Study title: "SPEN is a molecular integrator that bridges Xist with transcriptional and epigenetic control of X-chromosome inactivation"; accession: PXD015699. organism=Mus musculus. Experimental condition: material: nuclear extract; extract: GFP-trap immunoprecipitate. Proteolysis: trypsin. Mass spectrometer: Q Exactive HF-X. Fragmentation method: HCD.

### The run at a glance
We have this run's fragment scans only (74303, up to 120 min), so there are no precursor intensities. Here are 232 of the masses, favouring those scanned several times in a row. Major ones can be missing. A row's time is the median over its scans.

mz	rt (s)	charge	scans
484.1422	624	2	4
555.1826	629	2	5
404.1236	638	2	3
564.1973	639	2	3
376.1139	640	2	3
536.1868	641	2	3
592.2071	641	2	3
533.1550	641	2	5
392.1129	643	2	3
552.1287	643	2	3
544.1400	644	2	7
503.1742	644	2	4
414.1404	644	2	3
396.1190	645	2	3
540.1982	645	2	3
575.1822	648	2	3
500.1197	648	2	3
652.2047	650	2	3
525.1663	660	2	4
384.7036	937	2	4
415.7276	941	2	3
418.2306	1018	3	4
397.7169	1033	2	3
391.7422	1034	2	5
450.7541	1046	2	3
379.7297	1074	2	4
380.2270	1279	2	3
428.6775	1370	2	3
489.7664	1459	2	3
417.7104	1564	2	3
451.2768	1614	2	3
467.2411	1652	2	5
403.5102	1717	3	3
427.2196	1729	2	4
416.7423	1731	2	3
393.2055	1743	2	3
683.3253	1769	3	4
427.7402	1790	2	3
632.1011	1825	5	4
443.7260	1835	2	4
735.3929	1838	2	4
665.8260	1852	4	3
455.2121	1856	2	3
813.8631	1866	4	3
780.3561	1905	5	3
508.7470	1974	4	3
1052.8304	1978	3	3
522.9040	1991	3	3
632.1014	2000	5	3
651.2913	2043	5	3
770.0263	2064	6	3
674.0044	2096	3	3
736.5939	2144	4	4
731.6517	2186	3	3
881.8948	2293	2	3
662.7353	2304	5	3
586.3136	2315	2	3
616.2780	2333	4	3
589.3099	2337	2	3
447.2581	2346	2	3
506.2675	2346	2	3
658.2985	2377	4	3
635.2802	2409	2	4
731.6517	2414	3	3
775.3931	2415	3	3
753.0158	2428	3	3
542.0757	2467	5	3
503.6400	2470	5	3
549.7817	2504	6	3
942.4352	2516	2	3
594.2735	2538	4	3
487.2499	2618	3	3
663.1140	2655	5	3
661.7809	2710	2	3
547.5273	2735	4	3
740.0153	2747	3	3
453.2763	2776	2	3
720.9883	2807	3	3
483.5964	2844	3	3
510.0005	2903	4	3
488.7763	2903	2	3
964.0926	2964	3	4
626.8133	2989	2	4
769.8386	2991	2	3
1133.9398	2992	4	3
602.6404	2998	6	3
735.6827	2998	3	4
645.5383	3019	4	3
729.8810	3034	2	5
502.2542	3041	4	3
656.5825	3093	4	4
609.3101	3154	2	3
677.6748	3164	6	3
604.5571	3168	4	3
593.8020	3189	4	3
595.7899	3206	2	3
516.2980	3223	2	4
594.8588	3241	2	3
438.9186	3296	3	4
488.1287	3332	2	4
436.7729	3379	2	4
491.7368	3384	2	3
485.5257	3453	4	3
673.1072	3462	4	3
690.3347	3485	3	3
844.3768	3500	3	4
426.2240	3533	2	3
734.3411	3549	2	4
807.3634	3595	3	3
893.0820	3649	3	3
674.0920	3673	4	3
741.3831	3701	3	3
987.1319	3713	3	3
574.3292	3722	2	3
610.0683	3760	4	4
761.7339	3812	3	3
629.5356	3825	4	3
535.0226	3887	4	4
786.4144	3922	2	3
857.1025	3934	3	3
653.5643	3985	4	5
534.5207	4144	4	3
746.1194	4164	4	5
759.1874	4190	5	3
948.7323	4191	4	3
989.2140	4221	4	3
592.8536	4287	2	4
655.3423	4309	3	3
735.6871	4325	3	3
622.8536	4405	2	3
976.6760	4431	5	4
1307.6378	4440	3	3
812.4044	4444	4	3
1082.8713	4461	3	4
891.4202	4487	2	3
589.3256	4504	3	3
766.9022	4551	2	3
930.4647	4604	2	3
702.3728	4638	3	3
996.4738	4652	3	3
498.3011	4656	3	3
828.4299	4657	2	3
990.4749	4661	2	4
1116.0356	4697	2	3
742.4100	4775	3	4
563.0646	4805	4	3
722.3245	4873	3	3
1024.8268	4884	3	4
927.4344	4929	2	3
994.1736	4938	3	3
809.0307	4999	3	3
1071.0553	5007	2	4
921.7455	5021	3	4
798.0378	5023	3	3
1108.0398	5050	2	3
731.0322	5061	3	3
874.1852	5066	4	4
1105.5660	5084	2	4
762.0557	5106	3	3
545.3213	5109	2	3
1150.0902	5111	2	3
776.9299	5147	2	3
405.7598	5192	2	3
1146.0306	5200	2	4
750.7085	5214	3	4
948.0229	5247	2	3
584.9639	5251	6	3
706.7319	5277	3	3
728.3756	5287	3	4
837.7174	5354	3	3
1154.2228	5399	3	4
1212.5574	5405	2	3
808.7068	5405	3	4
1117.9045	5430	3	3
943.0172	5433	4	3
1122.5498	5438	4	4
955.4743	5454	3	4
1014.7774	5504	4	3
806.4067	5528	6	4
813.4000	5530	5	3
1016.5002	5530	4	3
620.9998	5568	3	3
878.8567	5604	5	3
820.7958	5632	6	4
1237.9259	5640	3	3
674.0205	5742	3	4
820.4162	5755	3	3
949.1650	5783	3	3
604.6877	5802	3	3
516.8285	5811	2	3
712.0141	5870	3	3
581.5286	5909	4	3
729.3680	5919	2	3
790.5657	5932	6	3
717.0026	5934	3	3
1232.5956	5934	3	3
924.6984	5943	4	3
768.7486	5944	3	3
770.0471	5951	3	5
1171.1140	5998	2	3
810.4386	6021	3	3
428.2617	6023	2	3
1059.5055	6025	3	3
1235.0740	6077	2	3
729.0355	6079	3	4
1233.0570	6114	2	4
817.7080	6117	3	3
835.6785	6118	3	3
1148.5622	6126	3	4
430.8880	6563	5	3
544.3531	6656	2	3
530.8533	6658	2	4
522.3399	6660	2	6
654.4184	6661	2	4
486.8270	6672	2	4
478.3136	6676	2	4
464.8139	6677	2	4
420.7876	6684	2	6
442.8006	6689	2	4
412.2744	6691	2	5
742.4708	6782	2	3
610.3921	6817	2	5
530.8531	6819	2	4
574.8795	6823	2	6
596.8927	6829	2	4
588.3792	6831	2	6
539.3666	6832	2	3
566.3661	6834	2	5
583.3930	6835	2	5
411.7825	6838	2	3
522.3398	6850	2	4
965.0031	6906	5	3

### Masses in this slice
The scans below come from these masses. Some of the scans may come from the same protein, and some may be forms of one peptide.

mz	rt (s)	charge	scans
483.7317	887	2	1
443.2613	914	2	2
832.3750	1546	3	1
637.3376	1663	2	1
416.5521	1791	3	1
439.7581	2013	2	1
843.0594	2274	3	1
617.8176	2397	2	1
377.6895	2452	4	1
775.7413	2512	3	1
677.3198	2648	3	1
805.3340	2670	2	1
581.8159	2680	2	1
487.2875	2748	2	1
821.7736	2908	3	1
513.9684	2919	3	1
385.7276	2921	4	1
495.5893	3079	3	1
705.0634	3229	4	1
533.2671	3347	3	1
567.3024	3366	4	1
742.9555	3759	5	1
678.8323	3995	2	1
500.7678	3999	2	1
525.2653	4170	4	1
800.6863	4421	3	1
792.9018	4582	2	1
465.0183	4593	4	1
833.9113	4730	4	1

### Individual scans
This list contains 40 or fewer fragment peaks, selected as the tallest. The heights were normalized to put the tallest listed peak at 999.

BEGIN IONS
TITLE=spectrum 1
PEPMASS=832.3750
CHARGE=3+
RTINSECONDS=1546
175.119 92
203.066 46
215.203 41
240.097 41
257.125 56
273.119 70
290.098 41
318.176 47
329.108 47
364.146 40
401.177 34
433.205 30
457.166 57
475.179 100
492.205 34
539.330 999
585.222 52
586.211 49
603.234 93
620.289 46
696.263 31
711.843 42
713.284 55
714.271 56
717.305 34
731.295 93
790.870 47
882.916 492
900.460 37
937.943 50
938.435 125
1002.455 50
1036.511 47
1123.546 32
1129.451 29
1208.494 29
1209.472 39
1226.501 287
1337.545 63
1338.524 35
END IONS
Labelled peaks: 175.119 [y1 +R]; 539.330 [y5]; 1036.511 [y10]; 1123.546 [y11 +S]; 711.843 [y14²⁺ +GNQ]; 790.870 [y16²⁺ +SA]; 882.916 [y18²⁺ +PS]; 203.066 [b2 +SD]; 290.098 [b3 +S]; 475.179 [b5 +GQ]; 603.234 [b6 +Q]; 731.295 [b7 +Q]; 937.943 [y19-H2O²⁺]; 938.435 [y19-NH3²⁺]; 1002.455 [y20-NH3²⁺]; 329.108 [b4-H2O]; 457.166 [b5-H2O]; 585.222 [b6-H2O]; 586.211 [b6-NH3]; 713.284 [b7-H2O]; 714.271 [b7-NH3]; 1226.501 [b13-H2O]; 257.125 [internal-QQ]; 273.119 [internal-SGQ]; 401.177 [internal-SGQQ]
Best match: SDSGQQQPSSAGNQSHSASDPGPIR
Estimated probability: 90%

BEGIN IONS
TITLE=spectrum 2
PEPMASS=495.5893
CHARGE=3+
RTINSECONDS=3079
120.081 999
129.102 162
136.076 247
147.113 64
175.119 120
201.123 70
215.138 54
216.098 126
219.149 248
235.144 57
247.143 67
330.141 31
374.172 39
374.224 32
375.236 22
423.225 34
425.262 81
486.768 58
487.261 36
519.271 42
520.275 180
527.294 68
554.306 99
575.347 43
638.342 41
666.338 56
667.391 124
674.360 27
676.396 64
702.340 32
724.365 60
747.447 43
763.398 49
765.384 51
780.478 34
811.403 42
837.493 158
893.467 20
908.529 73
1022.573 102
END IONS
Labelled peaks: 147.113 [y1 +K]; 423.225 [y3 +FE]; 520.275 [y4 +P]; 724.365 [y6 +GF]; 811.403 [y7 +S]; 527.294 [b5]; 674.360 [b6 +F]; 129.102 [y1-H2O]; 374.172 [internal-PFE]; 120.081 [F immonium]
Best match: KNVGQFSGFPFEK
Estimated probability: 99%
Likely co-fragmented peptide: VFSQNAGLLEHLR, charge 3, m/z 495.27; its peaks: 175.119 [y1]; 247.143 [b2]; 425.262 [y3]; 554.306 [y4]; 667.391 [y5]; 837.493 [y7]; 908.529 [y8]; 1022.573 [y9]

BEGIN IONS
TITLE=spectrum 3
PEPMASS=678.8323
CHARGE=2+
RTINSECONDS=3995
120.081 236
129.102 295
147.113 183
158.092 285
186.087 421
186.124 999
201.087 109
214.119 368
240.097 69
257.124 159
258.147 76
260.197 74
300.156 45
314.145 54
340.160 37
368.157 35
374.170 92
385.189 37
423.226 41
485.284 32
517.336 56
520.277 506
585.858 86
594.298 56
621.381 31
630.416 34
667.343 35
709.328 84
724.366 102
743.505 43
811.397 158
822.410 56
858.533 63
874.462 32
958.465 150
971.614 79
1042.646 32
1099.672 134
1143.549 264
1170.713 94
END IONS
Relative to scan 2, this peptide measures about 128.10 Da lighter. Shared peaks include that scan's y1, y3, y4, y6 and y7.
Labelled peaks: 147.113 [y1 +K]; 423.226 [y3 +FE]; 520.277 [y4 +P]; 667.343 [y5 +F]; 724.366 [y6 +G]; 811.397 [y7 +S]; 958.465 [y8 +F]; 1143.549 [y10 +GQ]; 214.119 [b2 +NV]; 129.102 [y1-H2O]; 258.147 [y2-H2O]; 186.124 [a2]; 374.170 [internal-PFE]; 120.081 [F immonium]
Best match: NVGQFSGFPFEK
Estimated probability: 99%
Likely co-fragmented peptide: NAAGALDLLKELK, charge 2, m/z 678.40; its peaks: 186.087 [b2]; 257.124 [b3]; 260.197 [y2]; 314.145 [b4]; 517.336 [y4]; 630.416 [y5]; 743.505 [y6]; 858.533 [y7]; 971.614 [y8]; 1042.646 [y9]; 1099.672 [y10]; 1170.713 [y11]

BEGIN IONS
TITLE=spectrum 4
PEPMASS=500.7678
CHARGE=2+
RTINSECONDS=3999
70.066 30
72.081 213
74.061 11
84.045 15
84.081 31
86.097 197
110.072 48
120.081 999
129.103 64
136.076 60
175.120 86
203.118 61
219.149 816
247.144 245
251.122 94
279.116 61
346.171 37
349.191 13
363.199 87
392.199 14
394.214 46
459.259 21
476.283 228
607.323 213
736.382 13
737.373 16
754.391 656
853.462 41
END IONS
Labelled peaks: 175.120 [y1 +R]; 363.199 [y3 +ST]; 476.283 [y4 +L]; 607.323 [y5 +M]; 754.391 [y6 +F]; 853.462 [y7 +V]; 247.144 [b2 +FV]; 394.214 [b3 +F]; 346.171 [y3-NH3]; 459.259 [y4-NH3]; 736.382 [y6-H2O]; 219.149 [a2]; 251.122 [internal-FM-CO]; 279.116 [internal-FM]; 392.199 [internal-FML]; 72.081 [V immonium]; 74.061 [T immonium]; 86.097 [L/I immonium]; 120.081 [F immonium]
Best match: FVFMLSTR
Estimated probability: 99%

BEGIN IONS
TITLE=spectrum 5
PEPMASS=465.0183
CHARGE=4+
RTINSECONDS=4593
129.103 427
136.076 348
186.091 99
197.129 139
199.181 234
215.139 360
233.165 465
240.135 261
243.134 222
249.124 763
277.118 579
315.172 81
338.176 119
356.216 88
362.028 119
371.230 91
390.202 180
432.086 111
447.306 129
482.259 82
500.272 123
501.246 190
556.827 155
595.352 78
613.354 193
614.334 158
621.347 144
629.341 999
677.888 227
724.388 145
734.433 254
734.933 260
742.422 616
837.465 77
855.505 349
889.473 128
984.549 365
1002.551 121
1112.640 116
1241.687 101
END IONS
Labelled peaks: 629.341 [y4]; 315.172 [y4²⁺]; 742.422 [y5 +L]; 855.505 [y6 +I]; 984.549 [y7 +E]; 1112.640 [y8 +K]; 556.827 [y8²⁺]; 1241.687 [y9 +E]; 621.347 [y9²⁺]; 677.888 [y10²⁺ +L]; 734.433 [y11²⁺ +L]; 390.202 [b3 +LFE]; 1002.551 [b8]; 129.103 [y1-H2O]; 233.165 [a2]; 215.139 [internal-EL-CO]; 243.134 [internal-EL]; 249.124 [internal-FE-CO]; 277.118 [internal-FE]; 356.216 [internal-ELL]; 371.230 [internal-LEK]; 500.272 [internal-LEKE]; 136.076 [Y immonium]; 734.933 [y11²⁺ iso1]
Best match: LFELLEKEILYYRK
Estimated probability: 99%

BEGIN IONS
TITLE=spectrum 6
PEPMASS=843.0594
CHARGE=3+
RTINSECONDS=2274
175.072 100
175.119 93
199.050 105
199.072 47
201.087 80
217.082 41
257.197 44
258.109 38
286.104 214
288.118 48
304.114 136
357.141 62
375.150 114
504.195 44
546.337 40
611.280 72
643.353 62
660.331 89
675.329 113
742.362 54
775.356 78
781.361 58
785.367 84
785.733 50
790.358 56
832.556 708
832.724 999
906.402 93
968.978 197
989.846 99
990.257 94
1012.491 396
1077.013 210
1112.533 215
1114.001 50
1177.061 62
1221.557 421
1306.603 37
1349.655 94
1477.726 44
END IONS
Labelled peaks: 175.119 [y1 +R]; 660.331 [y5]; 775.356 [y6 +D]; 906.402 [y7 +M]; 1221.557 [y10 +PAF]; 611.280 [y10²⁺]; 1349.655 [y11 +K]; 675.329 [y11²⁺]; 968.978 [y17²⁺]; 1012.491 [y18²⁺ +S]; 1077.013 [y19²⁺ +E]; 1112.533 [y20²⁺ +A]; 1177.061 [y21²⁺ +E]; 175.072 [b2 +SS]; 304.114 [b3 +E]; 375.150 [b4 +A]; 504.195 [b5 +E]; 1306.603 [b13]; 286.104 [b3-H2O]; 357.141 [b4-H2O]; 199.072 [internal-SE-H2O]; 201.087 [internal-EA]; 217.082 [internal-SE]; 257.197 [internal-KK]; 288.118 [internal-SEA]
Best match: SSEAESGSSEVKKPAFMDEEVQR
Estimated probability: 99%

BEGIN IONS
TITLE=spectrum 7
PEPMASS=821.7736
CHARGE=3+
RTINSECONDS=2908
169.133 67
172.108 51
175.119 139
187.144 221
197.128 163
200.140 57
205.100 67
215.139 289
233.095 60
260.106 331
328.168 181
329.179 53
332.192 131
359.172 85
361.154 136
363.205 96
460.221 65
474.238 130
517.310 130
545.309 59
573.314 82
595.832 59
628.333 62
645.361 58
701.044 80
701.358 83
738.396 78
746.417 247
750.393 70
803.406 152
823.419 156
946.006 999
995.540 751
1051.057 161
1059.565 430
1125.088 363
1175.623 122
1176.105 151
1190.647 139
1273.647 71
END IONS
Labelled peaks: 332.192 [y3 +GQK]; 517.310 [y5 +GK]; 645.361 [y6 +Q]; 746.417 [y7 +T]; 1190.647 [y11]; 595.832 [y11²⁺]; 738.396 [y13²⁺ +RE]; 946.006 [y17²⁺]; 995.540 [y18²⁺ +V]; 1059.565 [y19²⁺ +Q]; 1125.088 [y20²⁺ +M]; 1175.623 [y21²⁺ +T]; 215.139 [b2 +LT]; 474.238 [b4 +MQ]; 573.314 [b5 +V]; 1273.647 [b11]; 628.333 [y6-NH3]; 1051.057 [y19-NH3²⁺]; 197.128 [b2-H2O]; 328.168 [b3-H2O]; 750.393 [b13-H2O²⁺]; 187.144 [a2]; 545.309 [a5]; 205.100 [internal-TM-CO]; 233.095 [internal-TM]; 260.106 [internal-MQ]; 359.172 [internal-MQV]; 361.154 [internal-TMQ]; 460.221 [internal-TMQV]
Best match: LTMQVSSLQREPFTVTQGKGQK
Estimated probability: 99%

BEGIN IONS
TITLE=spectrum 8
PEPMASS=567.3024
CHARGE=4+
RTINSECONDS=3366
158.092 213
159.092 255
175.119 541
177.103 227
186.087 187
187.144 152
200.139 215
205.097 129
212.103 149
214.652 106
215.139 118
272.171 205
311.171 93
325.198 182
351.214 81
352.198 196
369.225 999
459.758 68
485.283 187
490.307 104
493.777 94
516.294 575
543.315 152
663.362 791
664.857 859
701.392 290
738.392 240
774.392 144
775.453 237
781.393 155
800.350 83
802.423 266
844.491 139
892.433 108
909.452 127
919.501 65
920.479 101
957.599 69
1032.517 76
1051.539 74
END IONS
Labelled peaks: 175.119 [y1 +R]; 272.171 [y2 +P]; 369.225 [y3 +P]; 516.294 [y4 +F]; 663.362 [y5 +F]; 325.198 [b3 +APR]; 775.453 [b7]; 493.777 [b9²⁺ +PN]; 543.315 [b10²⁺ +V]; 664.857 [b12²⁺ +QD]; 738.392 [b13²⁺ +F]; 802.423 [b14²⁺ +Q]; 158.092 [y1-NH3]; 351.214 [y3-H2O]; 352.198 [y3-NH3]; 774.392 [y6-NH3]; 212.103 [internal-PN]; 311.171 [internal-PNV]
Best match: APRPPKQPNVQDFQFFPPR
Estimated probability: 99%

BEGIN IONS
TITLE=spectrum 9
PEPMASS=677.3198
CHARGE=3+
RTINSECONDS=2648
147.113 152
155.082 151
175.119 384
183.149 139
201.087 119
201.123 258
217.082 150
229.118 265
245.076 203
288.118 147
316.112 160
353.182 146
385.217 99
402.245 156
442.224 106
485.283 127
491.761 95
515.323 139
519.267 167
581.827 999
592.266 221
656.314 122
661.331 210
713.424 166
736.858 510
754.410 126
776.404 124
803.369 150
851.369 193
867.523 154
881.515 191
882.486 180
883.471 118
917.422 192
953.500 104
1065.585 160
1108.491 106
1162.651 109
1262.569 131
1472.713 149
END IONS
Labelled peaks: 147.113 [y1 +K]; 1262.569 [y10]; 1472.713 [y12 +PL]; 736.858 [y12²⁺]; 229.118 [b2 +ID]; 201.123 [a2]; 316.112 [internal-DEA]
Best match: IDEAEPLNDEELEEKEK
Estimated probability: 90%

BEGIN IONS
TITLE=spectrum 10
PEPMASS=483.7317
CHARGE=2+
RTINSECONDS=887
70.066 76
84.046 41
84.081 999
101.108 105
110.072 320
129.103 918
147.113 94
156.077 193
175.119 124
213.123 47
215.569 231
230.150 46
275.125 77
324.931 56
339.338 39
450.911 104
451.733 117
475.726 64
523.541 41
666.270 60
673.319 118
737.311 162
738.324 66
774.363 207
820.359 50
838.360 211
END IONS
Labelled peaks: 147.113 [y1 +K]; 666.270 [y5]; 737.311 [y6 +A]; 838.360 [y7 +T]; 230.150 [b2 +KT]; 820.359 [b7]; 129.103 [y1-H2O]; 673.319 [y6-CH4SO]; 774.363 [y7-CH4SO]; 213.123 [b2-NH3]; 101.108 [a1]; 451.733 [precursor-CH4SO²⁺]; 84.046 [E-H2O immonium]; 84.081 [K-NH3 immonium]
Best match: KTAEM[+15.9949]NEK
Estimated probability: 99%

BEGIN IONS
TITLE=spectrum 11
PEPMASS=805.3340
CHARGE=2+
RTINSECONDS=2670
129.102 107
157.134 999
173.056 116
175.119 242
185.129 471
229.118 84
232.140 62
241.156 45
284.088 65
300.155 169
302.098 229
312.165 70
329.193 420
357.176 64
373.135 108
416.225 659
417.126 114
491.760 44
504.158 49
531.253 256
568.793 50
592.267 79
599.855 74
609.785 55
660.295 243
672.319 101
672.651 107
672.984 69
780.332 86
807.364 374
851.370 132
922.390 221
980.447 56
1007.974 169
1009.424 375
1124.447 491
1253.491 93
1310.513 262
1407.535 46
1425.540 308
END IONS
Labelled peaks: 175.119 [y1 +R]; 232.140 [y2 +G]; 329.193 [y3 +P]; 416.225 [y4 +S]; 531.253 [y5 +D]; 660.295 [y6 +E]; 807.364 [y7 +F]; 922.390 [y8 +D]; 1009.424 [y9 +S]; 1124.447 [y10 +D]; 1253.491 [y11 +E]; 1310.513 [y12 +G]; 1425.540 [y13 +D]; 185.129 [b2 +AL]; 300.155 [b3 +D]; 357.176 [b4 +G]; 312.165 [y3-NH3]; 1407.535 [y13-H2O]; 157.134 [a2]; 173.056 [internal-DG]; 229.118 [internal-LD]; 284.088 [internal-DGE-H2O]; 302.098 [internal-DGE]; 417.126 [internal-DGED]
Best match: ALDGEDSDFEDSPGR
Estimated probability: 99%

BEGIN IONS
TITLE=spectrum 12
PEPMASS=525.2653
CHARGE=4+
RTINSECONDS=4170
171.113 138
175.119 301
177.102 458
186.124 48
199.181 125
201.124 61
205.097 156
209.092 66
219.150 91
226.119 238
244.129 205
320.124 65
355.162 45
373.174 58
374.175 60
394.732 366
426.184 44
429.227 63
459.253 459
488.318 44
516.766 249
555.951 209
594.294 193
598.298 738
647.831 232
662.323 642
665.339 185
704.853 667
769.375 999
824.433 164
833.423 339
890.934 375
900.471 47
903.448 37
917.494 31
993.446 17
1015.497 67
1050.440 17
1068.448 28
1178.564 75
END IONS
Labelled peaks: 175.119 [y1 +R]; 394.732 [y6²⁺]; 917.494 [y7 +E]; 459.253 [y7²⁺]; 516.766 [y8²⁺ +D]; 598.298 [y9²⁺ +Y]; 647.831 [y10²⁺ +V]; 704.853 [y11²⁺ +N]; 769.375 [y12²⁺ +E]; 833.423 [y13²⁺ +K]; 555.951 [y13³⁺]; 890.934 [y14²⁺ +D]; 594.294 [y14³⁺]; 662.323 [y16³⁺ +GF]; 171.113 [b2 +LG]; 903.448 [b8]; 900.471 [y7-NH3]; 1015.497 [y8-NH3]; 1178.564 [y9-NH3]; 177.102 [internal-GF-CO]; 205.097 [internal-GF]; 244.129 [internal-DK]; 320.124 [internal-GFD]; 355.162 [internal-DKE-H2O]; 373.174 [internal-DKE]
Best match: LGFDKENVYDELRQCIR
Estimated probability: 99%

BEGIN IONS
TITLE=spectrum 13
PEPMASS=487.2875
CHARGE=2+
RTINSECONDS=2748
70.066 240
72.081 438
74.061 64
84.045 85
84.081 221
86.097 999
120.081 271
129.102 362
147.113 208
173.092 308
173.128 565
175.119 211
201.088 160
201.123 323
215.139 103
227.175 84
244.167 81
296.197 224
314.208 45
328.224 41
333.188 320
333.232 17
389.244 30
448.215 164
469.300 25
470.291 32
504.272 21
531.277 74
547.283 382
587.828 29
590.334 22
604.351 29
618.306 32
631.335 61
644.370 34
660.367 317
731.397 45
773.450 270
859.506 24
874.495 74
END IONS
Labelled peaks: 175.119 [y1 +R]; 333.188 [y3 +GT]; 448.215 [y4 +D]; 547.283 [y5 +V]; 660.367 [y6 +L]; 773.450 [y7 +L]; 874.495 [y8 +T]; 201.123 [b2 +VT]; 314.208 [b3 +L]; 296.197 [b3-H2O]; 173.128 [a2]; 215.139 [internal-TL]; 227.175 [internal-LL]; 328.224 [internal-TLL]; 72.081 [V immonium]; 74.061 [T immonium]; 86.097 [L/I immonium]
Best match: VTLLVDGTR
Estimated probability: 99%

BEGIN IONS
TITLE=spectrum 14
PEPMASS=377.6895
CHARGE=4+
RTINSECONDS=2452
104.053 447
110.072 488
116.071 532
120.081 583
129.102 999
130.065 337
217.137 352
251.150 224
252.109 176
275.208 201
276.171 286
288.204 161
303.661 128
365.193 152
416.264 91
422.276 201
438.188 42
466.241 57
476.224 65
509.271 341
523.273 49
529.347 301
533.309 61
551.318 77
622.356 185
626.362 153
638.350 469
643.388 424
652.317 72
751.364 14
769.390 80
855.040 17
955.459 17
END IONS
Labelled peaks: 275.208 [y2 +KK]; 422.276 [y3 +F]; 551.318 [y4 +E]; 638.350 [y5 +S]; 769.390 [y6 +M]; 129.102 [y1-H2O]; 533.309 [y4-H2O]; 365.193 [internal-LHN]; 438.188 [internal-HNW]; 466.241 [internal-TLHN]; 104.053 [M immonium]; 110.072 [H immonium]; 120.081 [F immonium]
Best match: STLHNWMSEFKK
Estimated probability: 99%

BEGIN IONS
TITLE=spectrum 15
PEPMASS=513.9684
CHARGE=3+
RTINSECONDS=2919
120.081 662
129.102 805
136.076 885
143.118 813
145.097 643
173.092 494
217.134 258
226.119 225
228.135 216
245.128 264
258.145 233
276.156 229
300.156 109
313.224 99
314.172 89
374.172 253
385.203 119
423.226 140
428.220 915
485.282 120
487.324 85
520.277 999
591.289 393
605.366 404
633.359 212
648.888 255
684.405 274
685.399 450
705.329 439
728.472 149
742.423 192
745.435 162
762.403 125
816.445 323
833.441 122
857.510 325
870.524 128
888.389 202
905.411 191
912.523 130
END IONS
Labelled peaks: 605.366 [y5]; 742.423 [y6 +H]; 870.524 [y7 +K]; 648.888 [y11²⁺]; 684.405 [y12²⁺ +A]; 173.092 [b2 +AT]; 129.102 [y1-H2O]; 226.119 [b3-H2O]; 145.097 [a2]; 314.172 [internal-AEL]; 120.081 [F immonium]
Best match: ATAAELLKHPFLTK
Estimated probability: 90%
Likely co-fragmented peptide: RGVDYNAEIPFEK, charge 3, m/z 513.26; its peaks: 276.156 [y2]; 423.226 [y3]; 520.277 [y4]; 591.289 [b5]; 633.359 [y5]; 705.329 [b6]; 762.403 [y6]; 833.441 [y7]; 905.411 [b8]

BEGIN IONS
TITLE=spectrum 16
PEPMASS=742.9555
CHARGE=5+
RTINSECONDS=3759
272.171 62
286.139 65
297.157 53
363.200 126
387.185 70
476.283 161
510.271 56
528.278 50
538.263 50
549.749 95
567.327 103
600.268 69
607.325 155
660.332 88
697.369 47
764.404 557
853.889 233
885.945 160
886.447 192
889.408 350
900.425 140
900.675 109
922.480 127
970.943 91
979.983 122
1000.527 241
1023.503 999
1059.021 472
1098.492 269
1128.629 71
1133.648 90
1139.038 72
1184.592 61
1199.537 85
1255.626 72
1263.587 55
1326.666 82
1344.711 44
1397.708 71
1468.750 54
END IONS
Compared with scan 4, the neutral mass is about 2710.22 Da heavier. Recurring here: scan 4's y3, y4 and y5.
Labelled peaks: 363.200 [y3 +STR]; 476.283 [y4 +L]; 607.325 [y5 +M]; 1000.527 [y8 +FVF]; 1128.629 [y9 +K]; 764.404 [y13²⁺]; 885.945 [y15²⁺ +NE]; 286.139 [b3 +LDG]; 853.889 [b15²⁺]; 889.408 [b16²⁺ +A]; 970.943 [b17²⁺ +Y]; 528.278 [internal-PNSTK]; 886.447 [y15²⁺ iso1]
Best match: LDGQTPHDERQDSINAYNEPNSTKFVFMLSTR
Estimated probability: 90%

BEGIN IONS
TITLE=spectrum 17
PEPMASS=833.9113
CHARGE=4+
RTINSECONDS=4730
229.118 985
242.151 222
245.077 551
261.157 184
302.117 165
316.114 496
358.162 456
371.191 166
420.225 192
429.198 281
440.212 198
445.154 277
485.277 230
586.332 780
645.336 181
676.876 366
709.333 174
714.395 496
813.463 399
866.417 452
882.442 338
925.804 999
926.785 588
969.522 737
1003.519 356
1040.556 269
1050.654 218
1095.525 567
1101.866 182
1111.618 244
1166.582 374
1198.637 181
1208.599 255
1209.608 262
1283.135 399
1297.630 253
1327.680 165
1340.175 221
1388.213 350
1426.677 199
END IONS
Labelled peaks: 261.157 [y2 +NK]; 866.417 [y7]; 1095.525 [y9 +TQ]; 1208.599 [y10 +L]; 1283.135 [y21²⁺]; 1388.213 [y23²⁺ +PL]; 925.804 [y23³⁺]; 229.118 [b2 +ID]; 358.162 [b3 +E]; 429.198 [b4 +A]; 316.114 [internal-DEA]; 440.212 [internal-PLND]; 1209.608 [y10 iso1]
Best match: IDEAEPLNDEELEEKEKLLTQGFTNWNK
Estimated probability: 90%

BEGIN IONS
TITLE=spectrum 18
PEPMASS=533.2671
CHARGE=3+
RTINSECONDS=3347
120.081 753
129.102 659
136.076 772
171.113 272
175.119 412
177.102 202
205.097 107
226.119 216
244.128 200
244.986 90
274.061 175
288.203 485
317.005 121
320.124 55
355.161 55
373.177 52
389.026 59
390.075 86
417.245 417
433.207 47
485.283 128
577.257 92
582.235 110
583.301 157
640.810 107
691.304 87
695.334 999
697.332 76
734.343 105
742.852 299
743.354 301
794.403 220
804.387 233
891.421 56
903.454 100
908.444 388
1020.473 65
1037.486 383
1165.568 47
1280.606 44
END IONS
Against scan 12, the neutral mass is about 500.25 Da lighter. The peaks in common include scan 12's b2, b8 and y1. Moved by the same mass, divided by the ion's charge: scan 12's y7 to 417.245 (y3 here), y14²⁺ to 640.810 (y10²⁺ here).
Labelled peaks: 175.119 [y1 +R]; 288.203 [y2 +L]; 417.245 [y3 +E]; 695.334 [y5 +YD]; 794.403 [y6 +V]; 908.444 [y7 +N]; 1037.486 [y8 +E]; 1280.606 [y10 +DK]; 640.810 [y10²⁺]; 742.852 [y12²⁺ +GF]; 171.113 [b2 +LG]; 433.207 [b4 +FD]; 804.387 [b7 +KEN]; 903.454 [b8 +V]; 891.421 [y7-NH3]; 734.343 [y12-NH3²⁺]; 177.102 [internal-GF-CO]; 205.097 [internal-GF]; 244.128 [internal-DK]; 320.124 [internal-GFD]; 120.081 [F immonium]; 136.076 [Y immonium]; 743.354 [y12²⁺ iso1]
Best match: LGFDKENVYDELR
Estimated probability: 99%

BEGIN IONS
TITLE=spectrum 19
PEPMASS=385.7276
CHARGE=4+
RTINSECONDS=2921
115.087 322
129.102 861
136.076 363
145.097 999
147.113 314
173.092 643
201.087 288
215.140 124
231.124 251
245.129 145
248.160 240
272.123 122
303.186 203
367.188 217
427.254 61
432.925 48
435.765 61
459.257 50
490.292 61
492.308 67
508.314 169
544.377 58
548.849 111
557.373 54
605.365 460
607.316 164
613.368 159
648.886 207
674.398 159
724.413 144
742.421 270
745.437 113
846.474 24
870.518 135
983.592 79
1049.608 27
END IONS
Same neutral mass as scan 15, at another charge and at about the same time. Shared peaks include scan 15's b2, y5, y6, y7 and y11²⁺.
Labelled peaks: 147.113 [y1 +K]; 248.160 [y2 +T]; 508.314 [y4 +FL]; 605.365 [y5 +P]; 303.186 [y5²⁺]; 742.421 [y6 +H]; 870.518 [y7 +K]; 435.765 [y7²⁺]; 983.592 [y8 +L]; 492.308 [y8²⁺]; 548.849 [y9²⁺ +L]; 613.368 [y10²⁺ +E]; 648.886 [y11²⁺ +A]; 432.925 [y11³⁺]; 490.292 [y13³⁺ +TA]; 173.092 [b2 +AT]; 129.102 [y1-H2O]; 724.413 [y6-H2O]; 427.254 [y7-NH3²⁺]; 459.257 [b9-H2O²⁺]; 145.097 [a2]; 201.087 [internal-AE]; 215.140 [internal-LT]; 245.129 [internal-PF]; 272.123 [internal-AAE]
Best match: ATAAELLKHPFLTK
Estimated probability: 99%

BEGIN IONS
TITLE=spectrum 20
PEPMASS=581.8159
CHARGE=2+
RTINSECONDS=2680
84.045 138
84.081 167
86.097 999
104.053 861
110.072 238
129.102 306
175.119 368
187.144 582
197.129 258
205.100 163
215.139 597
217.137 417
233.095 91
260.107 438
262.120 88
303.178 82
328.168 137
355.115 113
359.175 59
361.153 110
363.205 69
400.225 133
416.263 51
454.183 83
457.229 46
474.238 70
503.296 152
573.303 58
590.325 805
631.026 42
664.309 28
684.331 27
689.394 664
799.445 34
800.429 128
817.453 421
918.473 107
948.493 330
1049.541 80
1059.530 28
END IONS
Against scan 7, the neutral mass is about 1300.68 Da lighter. The peaks in common include that scan's b2, b4 and b5.
Labelled peaks: 175.119 [y1 +R]; 303.178 [y2 +Q]; 416.263 [y3 +L]; 503.296 [y4 +S]; 590.325 [y5 +S]; 689.394 [y6 +V]; 817.453 [y7 +Q]; 948.493 [y8 +M]; 1049.541 [y9 +T]; 215.139 [b2 +LT]; 474.238 [b4 +MQ]; 573.303 [b5 +V]; 799.445 [y7-H2O]; 800.429 [y7-NH3]; 400.225 [y7-H2O²⁺]; 197.129 [b2-H2O]; 328.168 [b3-H2O]; 187.144 [a2]; 205.100 [internal-TM-CO]; 233.095 [internal-TM]; 260.107 [internal-MQ]; 359.175 [internal-MQV]; 361.153 [internal-TMQ]; 84.045 [Q-NH3 immonium]; 86.097 [L/I immonium]; 104.053 [M immonium]
Best match: LTMQVSSLQR
Estimated probability: 99%

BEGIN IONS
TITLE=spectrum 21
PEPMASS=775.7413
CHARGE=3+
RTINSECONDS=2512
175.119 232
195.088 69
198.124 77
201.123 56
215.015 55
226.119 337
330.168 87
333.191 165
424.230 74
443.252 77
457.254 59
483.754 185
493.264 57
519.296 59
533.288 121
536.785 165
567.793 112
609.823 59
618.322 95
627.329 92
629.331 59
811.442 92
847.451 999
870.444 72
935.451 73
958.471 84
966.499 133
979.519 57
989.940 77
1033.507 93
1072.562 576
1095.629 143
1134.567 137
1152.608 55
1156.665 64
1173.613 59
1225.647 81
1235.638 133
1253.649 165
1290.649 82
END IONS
Labelled peaks: 493.264 [y5]; 847.451 [y9]; 424.230 [y9²⁺]; 1072.562 [y11 +PQ]; 536.785 [y11²⁺]; 1173.613 [y12 +T]; 966.499 [b9]; 483.754 [b9²⁺]; 533.288 [b10²⁺ +V]; 1152.608 [b11 +S]; 1253.649 [b12 +T]; 627.329 [b12²⁺]; 226.119 [b2-H2O]; 567.793 [b11-H2O²⁺]; 1235.638 [b12-H2O]; 618.322 [b12-H2O²⁺]; 1225.647 [a12]; 201.123 [internal-LS]
Best match: DKRPLSGPDVSTPQPGSLTSGTK
Estimated probability: 90%

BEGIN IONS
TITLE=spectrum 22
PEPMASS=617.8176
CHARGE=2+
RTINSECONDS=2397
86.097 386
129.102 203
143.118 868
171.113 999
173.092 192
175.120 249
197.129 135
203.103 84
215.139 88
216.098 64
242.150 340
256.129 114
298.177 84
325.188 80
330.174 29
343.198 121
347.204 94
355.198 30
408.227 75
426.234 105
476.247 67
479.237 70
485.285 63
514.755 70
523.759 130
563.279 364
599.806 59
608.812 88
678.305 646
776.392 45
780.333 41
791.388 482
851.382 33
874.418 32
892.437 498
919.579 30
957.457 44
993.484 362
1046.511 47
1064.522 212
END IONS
Labelled peaks: 175.120 [y1 +R]; 347.204 [y3 +TA]; 476.247 [y4 +E]; 563.279 [y5 +S]; 678.305 [y6 +D]; 791.388 [y7 +L]; 892.437 [y8 +T]; 993.484 [y9 +T]; 1064.522 [y10 +A]; 171.113 [b2 +GL]; 242.150 [b3 +A]; 343.198 [b4 +T]; 330.174 [y3-NH3]; 1046.511 [y10-H2O]; 523.759 [y10-H2O²⁺]; 325.188 [b4-H2O]; 426.234 [b5-H2O]; 143.118 [a2]; 608.812 [precursor-H2O²⁺]; 173.092 [internal-AT]; 197.129 [internal-TL-H2O]; 203.103 [internal-TT]; 215.139 [internal-TL]; 86.097 [L/I immonium]
Best match: GLATTLDSETAR
Estimated probability: 99%

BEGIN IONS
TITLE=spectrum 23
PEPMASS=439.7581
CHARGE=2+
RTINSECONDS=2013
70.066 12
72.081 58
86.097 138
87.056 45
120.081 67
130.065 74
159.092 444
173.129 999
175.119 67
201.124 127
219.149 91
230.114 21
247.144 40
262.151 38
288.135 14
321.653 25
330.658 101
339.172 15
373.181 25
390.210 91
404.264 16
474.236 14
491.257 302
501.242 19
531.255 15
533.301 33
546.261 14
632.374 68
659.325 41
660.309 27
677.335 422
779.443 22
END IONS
Labelled peaks: 175.119 [y1 +R]; 262.151 [y2 +S]; 390.210 [y4 +AG]; 779.443 [y7 +YLL]; 373.181 [y4-NH3]; 72.081 [V immonium]; 86.097 [L/I immonium]
Best match: VYLLAGSR
Estimated probability: 90%

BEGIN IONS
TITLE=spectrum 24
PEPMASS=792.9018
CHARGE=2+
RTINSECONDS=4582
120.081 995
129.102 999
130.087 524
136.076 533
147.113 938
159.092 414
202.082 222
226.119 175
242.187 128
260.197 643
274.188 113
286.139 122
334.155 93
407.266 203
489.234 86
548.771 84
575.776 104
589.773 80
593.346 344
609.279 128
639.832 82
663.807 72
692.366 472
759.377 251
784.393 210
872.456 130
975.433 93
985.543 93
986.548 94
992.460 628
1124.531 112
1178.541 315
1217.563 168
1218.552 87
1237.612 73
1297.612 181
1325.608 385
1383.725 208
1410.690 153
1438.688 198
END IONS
Labelled peaks: 147.113 [y1 +K]; 260.197 [y2 +L]; 407.266 [y3 +F]; 593.346 [y4 +W]; 1383.725 [y10]; 692.366 [y10²⁺]; 202.082 [b2 +NS]; 992.460 [b8]; 1178.541 [b9 +W]; 589.773 [b9²⁺]; 1325.608 [b10 +F]; 1438.688 [b11 +L]; 129.102 [y1-H2O]; 130.087 [y1-NH3]; 242.187 [y2-H2O]; 975.433 [b8-NH3]; 1297.612 [a10]; 1410.690 [a11]; 784.393 [precursor-NH3²⁺]; 226.119 [internal-PQ]; 334.155 [internal-WF]; 120.081 [F immonium]; 159.092 [W immonium]
Best match: NSPQFRFDWFLK
Estimated probability: 90%

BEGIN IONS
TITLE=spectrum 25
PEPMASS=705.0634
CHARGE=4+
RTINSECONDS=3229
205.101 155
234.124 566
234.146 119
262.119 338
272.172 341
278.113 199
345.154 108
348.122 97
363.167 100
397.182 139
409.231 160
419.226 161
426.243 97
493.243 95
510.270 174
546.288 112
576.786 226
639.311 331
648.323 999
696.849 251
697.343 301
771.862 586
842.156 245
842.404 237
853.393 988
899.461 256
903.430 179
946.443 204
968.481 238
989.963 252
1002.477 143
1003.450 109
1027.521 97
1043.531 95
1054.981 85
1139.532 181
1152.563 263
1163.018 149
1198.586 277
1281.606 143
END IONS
Labelled peaks: 426.243 [y6²⁺]; 1152.563 [y9 +GED]; 576.786 [y9²⁺]; 1281.606 [y10 +E]; 771.862 [y12²⁺ +NF]; 853.393 [y13²⁺ +Y]; 946.443 [y15²⁺ +SV]; 989.963 [y16²⁺ +S]; 262.119 [b2 +NF]; 363.167 [b3 +T]; 345.154 [b3-H2O]; 234.124 [a2]; 348.122 [internal-TMD]
Best match: NFTMDTESSVYNFEGEDYREKQK
Estimated probability: 90%
Likely co-fragmented peptide: LPGNQIFGYGQSK, charge 2, m/z 704.86; its peaks: 234.146 [y2]; 419.226 [y4]; 510.270 [b5]; 639.311 [y6]; 899.461 [y8]; 1027.521 [y9]; 1198.586 [y11]

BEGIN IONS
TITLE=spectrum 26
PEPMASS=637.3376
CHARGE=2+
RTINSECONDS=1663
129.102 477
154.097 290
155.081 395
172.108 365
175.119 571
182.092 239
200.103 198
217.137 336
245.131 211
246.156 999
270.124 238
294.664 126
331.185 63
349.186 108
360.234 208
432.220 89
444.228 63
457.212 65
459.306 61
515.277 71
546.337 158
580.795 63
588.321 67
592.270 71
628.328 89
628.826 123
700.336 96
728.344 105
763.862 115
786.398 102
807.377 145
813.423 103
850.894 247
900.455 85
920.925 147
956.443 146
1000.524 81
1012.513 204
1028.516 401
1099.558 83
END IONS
Labelled peaks: 175.119 [y1 +R]; 246.156 [y2 +A]; 432.220 [y4 +GE]; 588.321 [y5 +R]; 294.664 [y5²⁺]; 515.277 [y9²⁺]; 580.795 [y10²⁺ +M]; 245.131 [b2 +IM]; 444.228 [b4 +AQ]; 1028.516 [b9]; 1099.558 [b10 +A]; 700.336 [y6-NH3]; 813.423 [y7-NH3]; 1012.513 [y9-NH3]; 217.137 [a2]; 1000.524 [a9]; 628.328 [precursor-H2O²⁺]; 628.826 [precursor-NH3²⁺]; 172.108 [internal-AQ-CO]; 200.103 [internal-AQ]
Best match: IMAQIERGEAR
Estimated probability: 99%

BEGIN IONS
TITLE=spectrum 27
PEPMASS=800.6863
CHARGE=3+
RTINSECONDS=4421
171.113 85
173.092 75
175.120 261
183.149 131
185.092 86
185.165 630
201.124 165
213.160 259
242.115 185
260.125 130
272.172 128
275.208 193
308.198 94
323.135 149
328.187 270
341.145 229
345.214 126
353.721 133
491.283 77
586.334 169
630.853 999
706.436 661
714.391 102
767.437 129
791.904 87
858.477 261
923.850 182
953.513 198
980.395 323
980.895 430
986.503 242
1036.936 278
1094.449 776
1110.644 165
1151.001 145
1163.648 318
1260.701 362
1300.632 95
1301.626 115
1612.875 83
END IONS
Labelled peaks: 175.120 [y1 +R]; 923.850 [y13²⁺]; 980.395 [y14²⁺ +L]; 1036.936 [y15²⁺ +I]; 1094.449 [y16²⁺ +D]; 1151.001 [y17²⁺ +L]; 213.160 [b2 +VL]; 328.187 [b3 +D]; 185.165 [a2]; 980.895 [y14²⁺ iso1]
Best match: VLDILEDYCM[+15.9949]WRNYEYCR
Estimated probability: 90%
Likely co-fragmented peptide: TTGIVM[+15.9949]DSGDGVTHTVPIYEGYALPHAILR, charge 4, m/z 800.66; its peaks: 260.125 [b3]; 706.436 [y6]; 1110.644 [y10]; 1612.875 [y14]

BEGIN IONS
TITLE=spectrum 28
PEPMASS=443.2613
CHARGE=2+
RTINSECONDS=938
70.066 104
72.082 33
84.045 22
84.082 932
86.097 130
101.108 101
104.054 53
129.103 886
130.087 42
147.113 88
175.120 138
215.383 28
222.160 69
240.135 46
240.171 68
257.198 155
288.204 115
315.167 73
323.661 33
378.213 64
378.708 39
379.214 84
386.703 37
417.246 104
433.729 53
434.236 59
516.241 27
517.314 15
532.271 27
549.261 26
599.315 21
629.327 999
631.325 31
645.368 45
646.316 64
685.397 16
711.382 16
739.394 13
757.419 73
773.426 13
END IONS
Labelled peaks: 175.120 [y1 +R]; 288.204 [y2 +L]; 417.246 [y3 +E]; 532.271 [y4 +D]; 629.327 [y5 +P]; 315.167 [y5²⁺]; 757.419 [y6 +K]; 379.214 [y6²⁺]; 257.198 [b2 +KK]; 240.171 [b2-NH3]; 101.108 [a1]; 70.066 [P immonium]; 84.045 [E-H2O immonium]; 84.082 [K-NH3 immonium]; 86.097 [L/I immonium]
Best match: KKPDELR
Estimated probability: 99%

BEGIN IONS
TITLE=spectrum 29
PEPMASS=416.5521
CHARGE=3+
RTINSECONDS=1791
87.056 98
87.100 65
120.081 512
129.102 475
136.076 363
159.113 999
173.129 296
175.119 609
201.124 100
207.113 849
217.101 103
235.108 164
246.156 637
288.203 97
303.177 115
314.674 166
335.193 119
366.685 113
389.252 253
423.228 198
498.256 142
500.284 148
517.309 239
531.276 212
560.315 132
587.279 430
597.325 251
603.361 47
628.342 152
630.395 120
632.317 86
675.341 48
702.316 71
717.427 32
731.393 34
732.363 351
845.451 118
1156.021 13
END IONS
Labelled peaks: 175.119 [y1 +R]; 303.177 [y2 +Q]; 560.315 [y4 +KE]; 675.341 [y5 +D]; 732.363 [y6 +G]; 366.685 [y6²⁺]; 845.451 [y7 +I]; 423.228 [y7²⁺]; 531.276 [y9²⁺ +CL]; 159.113 [a2]
Best match: SVCLIGDKEQR
Estimated probability: 99%

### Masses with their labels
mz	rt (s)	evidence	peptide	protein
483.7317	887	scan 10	KTAEM[+15.9949]NEK	Smarca5
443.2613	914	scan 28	KKPDELR	Dek
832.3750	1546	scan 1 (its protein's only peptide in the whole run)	SDSGQQQPSSAGNQSHSASDPGPIR	Trrap (rests on one peptide)
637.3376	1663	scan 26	IMAQIERGEAR	Smarca5 (or a close relative)
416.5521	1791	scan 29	SVCLIGDKEQR	Smarca5
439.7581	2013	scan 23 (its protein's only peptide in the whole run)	VYLLAGSR	Olfml1 (rests on one peptide)
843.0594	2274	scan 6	SSEAESGSSEVKKPAFMDEEVQR	Mrps22
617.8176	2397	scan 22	GLATTLDSETAR	Ska3
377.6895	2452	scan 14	STLHNWMSEFKK	Smarca5
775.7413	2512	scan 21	DKRPLSGPDVSTPQPGSLTSGTK	Pak4
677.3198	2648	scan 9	IDEAEPLNDEELEEKEK	Smarca5
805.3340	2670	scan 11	ALDGEDSDFEDSPGR	Ska3
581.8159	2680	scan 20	LTMQVSSLQR	Dek
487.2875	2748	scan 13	VTLLVDGTR	Kctd20
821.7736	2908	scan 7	LTMQVSSLQREPFTVTQGKGQK	Dek
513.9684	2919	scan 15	ATAAELLKHPFLTK	Pak4
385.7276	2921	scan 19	ATAAELLKHPFLTK	Pak4
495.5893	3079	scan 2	KNVGQFSGFPFEK	Dek
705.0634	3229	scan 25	NFTMDTESSVYNFEGEDYREKQK	Smarca5
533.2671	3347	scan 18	LGFDKENVYDELR	Smarca5
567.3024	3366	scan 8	APRPPKQPNVQDFQFFPPR	Smarca5 (or a close relative)
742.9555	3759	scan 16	LDGQTPHDERQDSINAYNEPNSTKFVFMLSTR	Smarca5
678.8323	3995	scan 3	NVGQFSGFPFEK	Dek
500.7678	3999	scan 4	FVFMLSTR	Smarca5
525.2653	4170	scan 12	LGFDKENVYDELRQCIR	Smarca5
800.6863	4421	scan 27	VLDILEDYCM[+15.9949]WRNYEYCR	Smarca5
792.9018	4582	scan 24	NSPQFRFDWFLK	Smarca5
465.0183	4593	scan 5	LFELLEKEILYYRK	Smarca5 (or a close relative)
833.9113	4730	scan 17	IDEAEPLNDEELEEKEKLLTQGFTNWNK	Smarca5

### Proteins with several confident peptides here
- Scans 2, 3, 7, 20 and 28: 5 peptides of Protein DEK (Dek, Q7TNV0). These scans cover residues 70-91, 105-111 and 129-141 of its 380 residues.
- Scans 4, 5, 8, 9, 10, 12, 14, 16, 17, 18, 24, 25, 26, 27 and 29: 15 peptides of SWI/SNF-related matrix-associated actin-dependent regulator of chromatin subfamily A member 5 (Smarca5, Q91ZW3). These scans cover residues 238-249, 256-266, 510-559, 683-690, 701-723, 761-793, 819-846, 899-909 and 961-989 of its 1051 residues. 3 of the peptides could also come from a close relative.
- Scans 11 and 22: 2 peptides of SKA complex subunit 3 (Ska3, Q8C263). These scans cover residues 13-24 and 28-42 of its 411 residues.
- Scans 15, 19 and 21: 2 peptides of Serine/threonine-protein kinase PAK 4 (Pak4, Q8BTW9). These scans cover residues 176-198 and 563-576 of its 593 residues.